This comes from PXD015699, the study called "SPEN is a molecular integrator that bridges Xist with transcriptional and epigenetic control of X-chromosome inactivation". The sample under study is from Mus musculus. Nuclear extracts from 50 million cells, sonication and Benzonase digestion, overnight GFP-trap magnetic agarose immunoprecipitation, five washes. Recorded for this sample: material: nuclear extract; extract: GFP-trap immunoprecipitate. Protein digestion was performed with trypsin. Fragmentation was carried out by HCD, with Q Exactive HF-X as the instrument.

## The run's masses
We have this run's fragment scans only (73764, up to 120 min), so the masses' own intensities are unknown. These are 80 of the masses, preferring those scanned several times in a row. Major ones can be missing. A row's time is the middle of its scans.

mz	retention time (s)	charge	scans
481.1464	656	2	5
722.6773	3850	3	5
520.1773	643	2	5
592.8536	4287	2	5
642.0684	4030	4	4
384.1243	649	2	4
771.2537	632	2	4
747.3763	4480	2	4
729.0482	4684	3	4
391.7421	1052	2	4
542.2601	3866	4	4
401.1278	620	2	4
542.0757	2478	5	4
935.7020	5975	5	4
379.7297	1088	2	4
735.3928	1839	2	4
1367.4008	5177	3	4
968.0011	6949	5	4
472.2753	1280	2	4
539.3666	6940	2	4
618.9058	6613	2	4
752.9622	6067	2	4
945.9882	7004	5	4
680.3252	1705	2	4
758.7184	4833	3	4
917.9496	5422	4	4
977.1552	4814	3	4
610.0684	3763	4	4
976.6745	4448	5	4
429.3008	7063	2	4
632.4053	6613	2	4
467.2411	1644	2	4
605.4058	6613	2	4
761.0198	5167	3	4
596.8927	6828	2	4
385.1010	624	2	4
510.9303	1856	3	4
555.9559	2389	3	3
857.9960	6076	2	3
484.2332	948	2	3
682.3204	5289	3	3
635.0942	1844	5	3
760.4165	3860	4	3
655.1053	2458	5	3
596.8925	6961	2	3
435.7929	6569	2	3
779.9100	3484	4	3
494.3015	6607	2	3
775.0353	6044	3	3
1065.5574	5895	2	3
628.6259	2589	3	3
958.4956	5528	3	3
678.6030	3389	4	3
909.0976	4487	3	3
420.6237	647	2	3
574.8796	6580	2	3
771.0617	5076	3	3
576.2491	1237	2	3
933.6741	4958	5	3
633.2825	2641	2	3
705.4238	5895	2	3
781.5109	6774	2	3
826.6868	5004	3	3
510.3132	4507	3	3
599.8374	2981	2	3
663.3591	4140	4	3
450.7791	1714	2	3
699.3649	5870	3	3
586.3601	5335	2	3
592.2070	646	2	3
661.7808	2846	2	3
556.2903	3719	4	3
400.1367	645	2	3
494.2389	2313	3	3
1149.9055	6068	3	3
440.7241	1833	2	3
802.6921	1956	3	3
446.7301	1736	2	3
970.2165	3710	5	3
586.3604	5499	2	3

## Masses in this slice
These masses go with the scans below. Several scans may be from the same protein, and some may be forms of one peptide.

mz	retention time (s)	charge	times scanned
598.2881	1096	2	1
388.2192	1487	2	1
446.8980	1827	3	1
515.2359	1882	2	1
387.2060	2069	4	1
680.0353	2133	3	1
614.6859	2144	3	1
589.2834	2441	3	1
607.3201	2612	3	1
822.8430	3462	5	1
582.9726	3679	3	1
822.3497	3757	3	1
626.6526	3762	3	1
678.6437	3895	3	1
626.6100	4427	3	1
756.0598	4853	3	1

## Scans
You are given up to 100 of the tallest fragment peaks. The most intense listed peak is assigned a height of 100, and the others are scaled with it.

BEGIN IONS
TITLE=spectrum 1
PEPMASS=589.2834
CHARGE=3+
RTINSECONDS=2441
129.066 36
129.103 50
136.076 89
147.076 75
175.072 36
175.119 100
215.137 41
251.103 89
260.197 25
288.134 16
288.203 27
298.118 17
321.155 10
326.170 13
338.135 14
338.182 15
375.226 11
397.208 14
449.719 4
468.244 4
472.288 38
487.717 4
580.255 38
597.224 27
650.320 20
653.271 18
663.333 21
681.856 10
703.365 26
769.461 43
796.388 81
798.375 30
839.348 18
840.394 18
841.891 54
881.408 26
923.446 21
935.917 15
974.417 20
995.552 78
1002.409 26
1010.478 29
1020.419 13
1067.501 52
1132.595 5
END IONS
Best candidate: SSGGDTEHPEPSLPLSR - 90%
Protein: Msx2-interacting protein (Spen, Q62504)
What each peak is:
a2 147.076
b2 175.072
y1 175.119
y4 472.288
y12 2+ 681.856
y7 769.461
y15 2+ 796.388
y9 995.552

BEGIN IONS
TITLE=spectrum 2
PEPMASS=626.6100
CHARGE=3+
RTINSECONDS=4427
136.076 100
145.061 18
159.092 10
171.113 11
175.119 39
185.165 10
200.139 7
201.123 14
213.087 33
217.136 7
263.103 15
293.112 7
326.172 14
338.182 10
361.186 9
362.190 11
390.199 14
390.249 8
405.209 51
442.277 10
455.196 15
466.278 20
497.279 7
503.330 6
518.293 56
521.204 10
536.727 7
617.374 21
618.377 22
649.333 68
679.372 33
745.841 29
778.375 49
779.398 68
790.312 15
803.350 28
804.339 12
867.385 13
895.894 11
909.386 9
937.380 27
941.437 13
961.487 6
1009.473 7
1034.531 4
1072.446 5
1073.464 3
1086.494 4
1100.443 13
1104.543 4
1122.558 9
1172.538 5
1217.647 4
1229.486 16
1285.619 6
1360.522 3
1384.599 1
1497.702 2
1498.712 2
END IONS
Best candidate: SGQDMRDFYEMLTER - 99%
Protein: Msx2-interacting protein (Spen, Q62504)
What each peak is:
immonium Y 136.076
b2 145.061
y1 175.119
int. DF 263.103
int. YE 293.112
y3 405.209
y4 518.293
y5 649.333
y11 2+ 745.841
y6 778.375
b7 790.312
y12 2+ 803.350
y13 2+ 867.385
y14 2+ 895.894
a8 909.386
b8 937.380
y7 941.437
a9 1072.446
b9 1100.443
b10 1229.486
b11 1360.522
Further peaks fit a co-eluting peptide: LGTDPTHVMGLYPDLLPTDYRK (4+, m/z 626.32): b2 171.113, y3 466.278, y6 779.398, b10 1009.473, b11 1122.558, y10 1217.647, b12 1285.619, b14 1497.702

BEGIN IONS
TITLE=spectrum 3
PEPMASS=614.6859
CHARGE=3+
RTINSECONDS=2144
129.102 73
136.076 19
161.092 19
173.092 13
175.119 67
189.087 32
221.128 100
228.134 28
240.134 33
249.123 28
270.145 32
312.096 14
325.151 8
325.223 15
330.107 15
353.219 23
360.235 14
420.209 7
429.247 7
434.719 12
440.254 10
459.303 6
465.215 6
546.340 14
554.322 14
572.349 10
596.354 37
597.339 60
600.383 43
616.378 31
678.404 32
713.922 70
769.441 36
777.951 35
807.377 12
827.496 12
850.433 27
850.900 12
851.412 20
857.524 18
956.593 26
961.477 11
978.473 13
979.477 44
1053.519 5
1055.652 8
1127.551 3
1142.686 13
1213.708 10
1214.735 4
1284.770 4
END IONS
Best candidate: TSVQAAAASVVEKPVTRK - 99%
Protein: Msx2-interacting protein (Spen, Q62504)
What each peak is:
y1-H2O 129.102
a2 161.092
b2 189.087
b3-H2O 270.145
int. KPV 325.223
y5 600.383
y13 2+ 678.404
y14 2+ 713.922
y15-NH3 2+ 769.441
y15 2+ 777.951
y16 2+ 827.496
y7 857.524
y8 956.593
y9 1055.652
y10 1142.686
y11 1213.708
y12 1284.770

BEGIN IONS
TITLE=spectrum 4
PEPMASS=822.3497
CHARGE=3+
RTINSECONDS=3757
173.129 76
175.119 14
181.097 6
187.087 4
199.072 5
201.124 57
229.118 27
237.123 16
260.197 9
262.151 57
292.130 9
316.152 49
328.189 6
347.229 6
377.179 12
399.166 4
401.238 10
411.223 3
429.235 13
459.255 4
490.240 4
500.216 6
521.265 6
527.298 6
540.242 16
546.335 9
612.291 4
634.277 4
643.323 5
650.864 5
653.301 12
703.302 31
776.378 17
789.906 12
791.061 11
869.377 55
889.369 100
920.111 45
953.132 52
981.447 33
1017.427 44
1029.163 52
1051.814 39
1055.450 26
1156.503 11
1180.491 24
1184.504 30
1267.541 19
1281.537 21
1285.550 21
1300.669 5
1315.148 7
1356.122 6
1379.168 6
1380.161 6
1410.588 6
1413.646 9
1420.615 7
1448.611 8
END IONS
Best candidate: GREFYSEWETYQGEYYDSR - 99%
Protein: Msx2-interacting protein (Spen, Q62504)
What each peak is:
y1 175.119
y2 262.151
int. YQ 292.130
y3 377.179
b4 490.240
y8-H2O 2+ 500.216
y4 540.242
b10-H2O 2+ 634.277
b5 653.301
y5 703.302
b7 869.377
y7 889.369
y8 1017.427
b8 1055.450
a9 1156.503
y9 1180.491
b9 1184.504
b10-H2O 1267.541
y10 1281.537
b10 1285.550
y11 1410.588
a11 1420.615
b11 1448.611
Further peaks fit a co-eluting peptide: TVDIVEEESGAPGEEQRRWEEAQLGAASLK (4+, m/z 821.91): b2 201.124, y2 260.197, b3 316.152, y3 347.229, b4 429.235, b14 1413.646

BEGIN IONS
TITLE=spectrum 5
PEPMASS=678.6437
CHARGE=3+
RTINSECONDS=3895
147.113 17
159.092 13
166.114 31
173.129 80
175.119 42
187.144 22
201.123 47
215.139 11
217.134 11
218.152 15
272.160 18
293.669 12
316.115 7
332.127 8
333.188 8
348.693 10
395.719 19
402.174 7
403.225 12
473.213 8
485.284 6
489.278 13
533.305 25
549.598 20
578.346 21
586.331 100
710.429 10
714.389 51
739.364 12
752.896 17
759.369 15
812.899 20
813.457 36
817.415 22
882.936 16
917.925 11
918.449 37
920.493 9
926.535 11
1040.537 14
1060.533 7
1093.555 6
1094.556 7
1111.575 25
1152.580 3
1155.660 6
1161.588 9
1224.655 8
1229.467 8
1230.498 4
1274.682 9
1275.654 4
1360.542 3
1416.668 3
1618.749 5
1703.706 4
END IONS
Against scan 2, this peptide measures about 156.10 Da heavier. Recurring here: that scan's b10, b11 and y1.
Best candidate: SGQDMRDFYEMLTERR - 90%
Protein: Msx2-interacting protein (Spen, Q62504)
What each peak is:
y2 2+ 166.114
y1 175.119
y6 2+ 403.225
b10 1229.467
b11 1360.542
b14 1703.706

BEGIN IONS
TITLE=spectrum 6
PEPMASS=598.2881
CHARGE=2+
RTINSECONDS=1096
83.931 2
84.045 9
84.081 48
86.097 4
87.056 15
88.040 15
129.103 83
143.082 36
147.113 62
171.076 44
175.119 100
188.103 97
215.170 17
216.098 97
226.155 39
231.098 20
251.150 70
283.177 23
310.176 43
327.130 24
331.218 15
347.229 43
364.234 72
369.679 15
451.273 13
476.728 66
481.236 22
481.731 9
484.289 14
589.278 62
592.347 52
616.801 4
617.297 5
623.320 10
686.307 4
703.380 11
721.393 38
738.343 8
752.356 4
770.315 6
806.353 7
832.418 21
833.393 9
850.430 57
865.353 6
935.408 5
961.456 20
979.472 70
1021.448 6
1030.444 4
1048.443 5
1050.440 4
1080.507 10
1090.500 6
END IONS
Best candidate: NTEEEGPKYK isolated at M+1 - 90%; alternatively KDVDDYERR - 5%
What each peak is for the first candidate:
immonium E-H2O 84.045
immonium K-NH3 84.081
a1 87.056
y1-H2O 129.103
y1 147.113
a2 188.103
b2 216.098
int. PK 226.155
int. TE 231.098
int. GPK 283.177
y2 310.176
b3-H2O 327.130
y8-H2O 2+ 481.236
y8-NH3 2+ 481.731
p-NH3 2+ 589.278
y5 592.347
y6-H2O 703.380
y6 721.393
y7-H2O 832.418
y7 850.430
y8-H2O 961.456
y8 979.472
b9-H2O 1030.444

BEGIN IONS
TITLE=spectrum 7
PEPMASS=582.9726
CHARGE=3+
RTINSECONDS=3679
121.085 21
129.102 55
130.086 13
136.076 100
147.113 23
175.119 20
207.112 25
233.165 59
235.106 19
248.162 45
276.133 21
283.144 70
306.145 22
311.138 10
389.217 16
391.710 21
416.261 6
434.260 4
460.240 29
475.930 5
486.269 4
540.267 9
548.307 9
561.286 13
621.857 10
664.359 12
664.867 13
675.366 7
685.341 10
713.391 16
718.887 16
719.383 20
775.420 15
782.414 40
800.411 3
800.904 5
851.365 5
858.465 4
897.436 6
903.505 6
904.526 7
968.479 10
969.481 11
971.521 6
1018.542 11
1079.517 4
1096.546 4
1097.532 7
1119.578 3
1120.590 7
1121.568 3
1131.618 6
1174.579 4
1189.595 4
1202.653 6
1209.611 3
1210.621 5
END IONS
Best candidate: FYSFALDKTITPDTK - 99%
Protein: Msx2-interacting protein (Spen, Q62504)
What each peak is:
y1-H2O 129.102
y1-NH3 130.086
immonium Y 136.076
y1 147.113
int. SF-CO 207.112
int. SF 235.106
y2 248.162
a2 283.144
int. SFA 306.145
b2 311.138
y4 460.240
y5 561.286
y12 2+ 675.366
y13 2+ 718.887
y13 2+ M+1 719.383
y7 775.420
y14 2+ 800.411
b14 2+ 800.904
y8 903.505
y9 1018.542
y10 1131.618
y11 1202.653
Further peaks fit a co-eluting peptide: LFQFLQADPHNSLSK (3+, m/z 582.31): b3 389.217, y4 434.260, y7 782.414, y8 897.436, y9 968.479, y11 1209.611

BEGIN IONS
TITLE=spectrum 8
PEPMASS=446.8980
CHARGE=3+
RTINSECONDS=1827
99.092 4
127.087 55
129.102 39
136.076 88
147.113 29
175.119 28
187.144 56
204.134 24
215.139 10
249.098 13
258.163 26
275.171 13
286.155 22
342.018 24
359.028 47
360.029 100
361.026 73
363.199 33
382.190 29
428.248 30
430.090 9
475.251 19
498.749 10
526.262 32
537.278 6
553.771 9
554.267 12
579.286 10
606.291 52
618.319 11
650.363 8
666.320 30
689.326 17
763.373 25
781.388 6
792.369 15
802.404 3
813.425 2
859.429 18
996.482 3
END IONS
Best candidate: TLQHGLYYTSR - 99%
Protein: Msx2-interacting protein (Spen, Q62504)
What each peak is:
immonium Y 136.076
y1 175.119
a2 187.144
b2 215.139
y3 363.199
y8 2+ 498.749
y4 526.262
b5 537.278
y9-H2O 2+ 553.771
y9-NH3 2+ 554.267
b6 650.363
y5 689.326
y6 802.404
b7 813.425
y7 859.429
y8 996.482

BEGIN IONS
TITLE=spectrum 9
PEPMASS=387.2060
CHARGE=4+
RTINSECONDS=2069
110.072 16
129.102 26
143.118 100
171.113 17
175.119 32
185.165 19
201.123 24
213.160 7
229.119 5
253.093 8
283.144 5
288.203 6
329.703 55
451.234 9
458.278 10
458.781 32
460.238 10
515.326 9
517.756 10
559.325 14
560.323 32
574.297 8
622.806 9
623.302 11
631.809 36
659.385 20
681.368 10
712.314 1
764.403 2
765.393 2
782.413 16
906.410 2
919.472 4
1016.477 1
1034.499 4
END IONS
Best candidate: LGIDIDHTQSYRK - 99%
Protein: Msx2-interacting protein (Spen, Q62504)
What each peak is:
immonium H 110.072
y1-H2O 129.102
a2 143.118
b2 171.113
int. ID-CO 201.123
int. ID 229.119
int. DH 253.093
y7-H2O 2+ 451.234
y7 2+ 460.238
y8 2+ 517.756
y9 2+ 574.297
y10-H2O 2+ 622.806
y10-NH3 2+ 623.302
y10 2+ 631.809
y5 681.368
b7 764.403
y6-NH3 765.393
y6 782.413
y7 919.472
y8-H2O 1016.477
y8 1034.499

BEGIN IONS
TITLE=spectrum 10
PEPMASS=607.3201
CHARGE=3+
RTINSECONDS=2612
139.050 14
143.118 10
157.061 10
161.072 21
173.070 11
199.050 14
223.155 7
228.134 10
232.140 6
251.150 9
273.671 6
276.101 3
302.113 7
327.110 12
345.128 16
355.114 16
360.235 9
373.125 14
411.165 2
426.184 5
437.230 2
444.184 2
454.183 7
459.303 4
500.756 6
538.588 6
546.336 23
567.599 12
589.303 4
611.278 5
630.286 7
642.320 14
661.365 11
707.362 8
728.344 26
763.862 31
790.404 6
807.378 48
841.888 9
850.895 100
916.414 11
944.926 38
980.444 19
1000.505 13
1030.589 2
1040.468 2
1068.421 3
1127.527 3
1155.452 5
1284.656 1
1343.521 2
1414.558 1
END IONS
Best candidate: HLWVGNLPENVREEK - 90%
Protein: Msx2-interacting protein (Spen, Q62504)
What each peak is:
a2 223.155
b2 251.150
b3 437.230
y8 2+ 500.756
b6 707.362
y8 1000.505
y11 1284.656

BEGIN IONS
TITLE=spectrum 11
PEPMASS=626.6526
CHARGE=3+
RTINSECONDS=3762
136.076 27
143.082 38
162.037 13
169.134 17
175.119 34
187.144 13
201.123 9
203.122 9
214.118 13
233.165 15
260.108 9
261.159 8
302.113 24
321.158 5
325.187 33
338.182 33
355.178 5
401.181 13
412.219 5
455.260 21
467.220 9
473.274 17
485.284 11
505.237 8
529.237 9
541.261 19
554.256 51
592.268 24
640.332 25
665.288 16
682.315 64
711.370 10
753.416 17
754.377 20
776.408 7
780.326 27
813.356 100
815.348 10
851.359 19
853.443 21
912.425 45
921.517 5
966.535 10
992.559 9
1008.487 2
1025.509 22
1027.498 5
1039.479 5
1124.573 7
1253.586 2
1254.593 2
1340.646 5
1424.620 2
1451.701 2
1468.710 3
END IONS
Best candidate: AAAPVQSEVLVMQSEYR - 99%
Protein: Msx2-interacting protein (Spen, Q62504)
What each peak is:
immonium Y 136.076
b2 143.082
y1 175.119
b3 214.118
int. MQ 260.108
y2-NH3 321.158
int. PVQ 325.187
y2 338.182
int. PVQS 412.219
y3 467.220
int. PVQSE 541.261
y4 554.256
int. PVQSEV 640.332
y5-NH3 665.288
y5 682.315
b8 754.377
y6 813.356
b9 853.443
y7 912.425
y8-NH3 1008.487
y8 1025.509
y9 1124.573
y11 1340.646
y12 1468.710

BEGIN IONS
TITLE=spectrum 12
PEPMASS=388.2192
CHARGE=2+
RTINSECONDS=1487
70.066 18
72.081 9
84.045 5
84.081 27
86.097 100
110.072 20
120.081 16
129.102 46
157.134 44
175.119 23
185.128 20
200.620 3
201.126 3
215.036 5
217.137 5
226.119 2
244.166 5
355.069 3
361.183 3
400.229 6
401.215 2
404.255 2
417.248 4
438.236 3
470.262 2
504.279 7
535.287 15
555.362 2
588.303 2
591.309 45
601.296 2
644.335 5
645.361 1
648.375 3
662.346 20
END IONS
Best candidate: LASSLER - 99%
Protein: Msx2-interacting protein (Spen, Q62504)
What each peak is:
immonium E-H2O 84.045
immonium L/I 86.097
a2 157.134
y1 175.119
b2 185.128
int. SL 201.126
a3 244.166
y3 417.248
y4 504.279
y5 591.309
y6-H2O 644.335
y6 662.346

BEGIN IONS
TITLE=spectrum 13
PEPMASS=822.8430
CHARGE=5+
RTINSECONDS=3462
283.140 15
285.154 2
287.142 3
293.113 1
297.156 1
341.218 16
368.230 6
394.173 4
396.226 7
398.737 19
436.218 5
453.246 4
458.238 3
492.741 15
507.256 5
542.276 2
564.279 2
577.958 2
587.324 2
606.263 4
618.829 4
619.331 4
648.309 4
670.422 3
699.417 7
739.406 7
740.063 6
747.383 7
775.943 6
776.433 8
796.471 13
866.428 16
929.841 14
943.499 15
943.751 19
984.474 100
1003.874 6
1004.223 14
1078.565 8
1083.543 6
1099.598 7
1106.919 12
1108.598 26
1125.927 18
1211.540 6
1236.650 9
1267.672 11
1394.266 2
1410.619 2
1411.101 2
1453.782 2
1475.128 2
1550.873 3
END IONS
Best candidate: VLQPANLGPTLTPHHPPALPSKLPAEVNHVPSGPSTPADR - 60%
Protein: Msx2-interacting protein (Spen, Q62504), if the peptide is right
What each peak is:
int. PAN 283.140
int. NLG 285.154
int. QPA 297.156
b3 341.218
int. PANL 396.226
int. PANLG 453.246
y4 458.238
y10 2+ 492.741
y11 2+ 542.276
int. PAEVNH 648.309
b8-NH3 776.433
y10 984.474
y21 2+ 1078.565
y11 1083.543
y25 2+ 1267.672

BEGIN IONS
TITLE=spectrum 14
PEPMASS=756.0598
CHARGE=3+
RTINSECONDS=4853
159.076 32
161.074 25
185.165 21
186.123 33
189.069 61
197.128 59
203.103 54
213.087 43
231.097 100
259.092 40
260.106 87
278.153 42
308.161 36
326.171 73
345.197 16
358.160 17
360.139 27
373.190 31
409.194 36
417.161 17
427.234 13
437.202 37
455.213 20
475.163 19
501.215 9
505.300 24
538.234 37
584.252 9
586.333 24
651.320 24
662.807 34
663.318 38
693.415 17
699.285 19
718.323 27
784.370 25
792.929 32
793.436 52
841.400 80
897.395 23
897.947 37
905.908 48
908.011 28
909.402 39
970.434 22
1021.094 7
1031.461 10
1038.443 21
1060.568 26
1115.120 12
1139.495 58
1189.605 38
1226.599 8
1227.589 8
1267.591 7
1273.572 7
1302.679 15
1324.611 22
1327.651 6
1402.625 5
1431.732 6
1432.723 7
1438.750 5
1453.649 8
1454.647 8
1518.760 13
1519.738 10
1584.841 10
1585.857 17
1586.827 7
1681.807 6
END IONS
Best candidate: GMALVLYSEIEDAQAAVKETK - 99%
Protein: Msx2-interacting protein (Spen, Q62504)
What each peak is:
a2 161.074
b2 189.069
b3 260.106
a4 345.197
b4 373.190
y4 505.300
y16 2+ 897.947
y10 1060.568
y11 1189.605
y12 1302.679
y13 1431.732
y14 1518.760
y15 1681.807

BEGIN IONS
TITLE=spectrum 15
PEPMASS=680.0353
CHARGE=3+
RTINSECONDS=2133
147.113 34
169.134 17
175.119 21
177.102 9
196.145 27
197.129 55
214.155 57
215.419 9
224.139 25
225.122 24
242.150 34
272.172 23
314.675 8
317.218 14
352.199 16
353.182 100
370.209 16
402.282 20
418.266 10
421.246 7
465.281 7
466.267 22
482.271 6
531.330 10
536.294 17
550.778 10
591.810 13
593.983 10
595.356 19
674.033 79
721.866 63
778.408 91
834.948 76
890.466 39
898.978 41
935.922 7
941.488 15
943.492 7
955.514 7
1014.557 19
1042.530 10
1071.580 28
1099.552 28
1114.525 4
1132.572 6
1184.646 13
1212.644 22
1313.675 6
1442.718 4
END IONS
Best candidate: QLQLLENQGPEKEEVRK - 99%
Protein: Msx2-interacting protein (Spen, Q62504)
What each peak is:
y1 147.113
a2 214.155
b2-H2O 224.139
b2-NH3 225.122
b2 242.150
b3-H2O 352.199
b3-NH3 353.182
b3 370.209
y3 402.282
b4-H2O 465.281
b4-NH3 466.267
y4 531.330
y9 2+ 536.294
y10-NH3 2+ 591.810
p-H2O 3+ 674.033
y12 2+ 721.866
y13 2+ 778.408
y14 2+ 834.948
y15-NH3 2+ 890.466
y15 2+ 898.978
y16 2+ 955.514
y8 1014.557
y9 1071.580
y11 1313.675
y12 1442.718

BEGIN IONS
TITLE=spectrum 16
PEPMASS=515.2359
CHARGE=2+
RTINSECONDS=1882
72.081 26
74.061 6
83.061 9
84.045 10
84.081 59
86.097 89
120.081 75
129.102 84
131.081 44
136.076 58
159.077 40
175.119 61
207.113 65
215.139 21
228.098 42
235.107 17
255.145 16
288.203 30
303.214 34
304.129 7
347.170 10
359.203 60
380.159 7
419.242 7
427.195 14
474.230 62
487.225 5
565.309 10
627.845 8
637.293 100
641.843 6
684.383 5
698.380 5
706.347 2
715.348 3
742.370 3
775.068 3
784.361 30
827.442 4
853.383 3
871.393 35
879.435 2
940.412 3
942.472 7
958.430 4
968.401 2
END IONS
Best candidate: ASSFYDSPR - 99%
Protein: Msx2-interacting protein (Spen, Q62504)
What each peak is:
immonium F 120.081
a2 131.081
immonium Y 136.076
b2 159.077
y1 175.119
int. SF-CO 207.113
b3-H2O 228.098
int. SF 235.107
y2-NH3 255.145
y3 359.203
y7-H2O 2+ 427.195
y4 474.230
y5 637.293
y6 784.361
y7-H2O 853.383
y7 871.393
y8-H2O 940.412
y8 958.430

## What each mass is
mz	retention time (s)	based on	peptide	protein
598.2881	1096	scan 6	NTEEEGPKYK isolated at M+1	-
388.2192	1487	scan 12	LASSLER	Spen
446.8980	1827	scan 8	TLQHGLYYTSR	Spen
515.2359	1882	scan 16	ASSFYDSPR	Spen
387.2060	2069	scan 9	LGIDIDHTQSYRK	Spen
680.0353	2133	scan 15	QLQLLENQGPEKEEVRK	Spen
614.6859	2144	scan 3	TSVQAAAASVVEKPVTRK	Spen
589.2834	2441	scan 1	SSGGDTEHPEPSLPLSR	Spen
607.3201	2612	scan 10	HLWVGNLPENVREEK	Spen
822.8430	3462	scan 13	VLQPANLGPTLTPHHPPALPSKLPAEVNHVPSGPSTPADR (uncertain)	Spen, if the peptide is right
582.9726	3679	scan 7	FYSFALDKTITPDTK	Spen
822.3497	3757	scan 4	GREFYSEWETYQGEYYDSR	Spen
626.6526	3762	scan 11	AAAPVQSEVLVMQSEYR	Spen
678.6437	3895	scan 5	SGQDMRDFYEMLTERR	Spen
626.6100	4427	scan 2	SGQDMRDFYEMLTER	Spen
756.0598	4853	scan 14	GMALVLYSEIEDAQAAVKETK	Spen

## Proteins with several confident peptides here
- Scans 1, 2, 3, 4, 5, 7, 8, 9, 10, 11, 12, 14, 15 and 16: 14 peptides of Msx2-interacting protein (Spen, Q62504). These scans cover residues 7-21, 177-187, 554-574, 603-618, 678-696, 1130-1146, 1174-1186, 1410-1418, 1437-1443, 1446-1460, 1844-1861, 1900-1916 and 3144-3160 of its 3644 residues. Scan 13 may belong here too.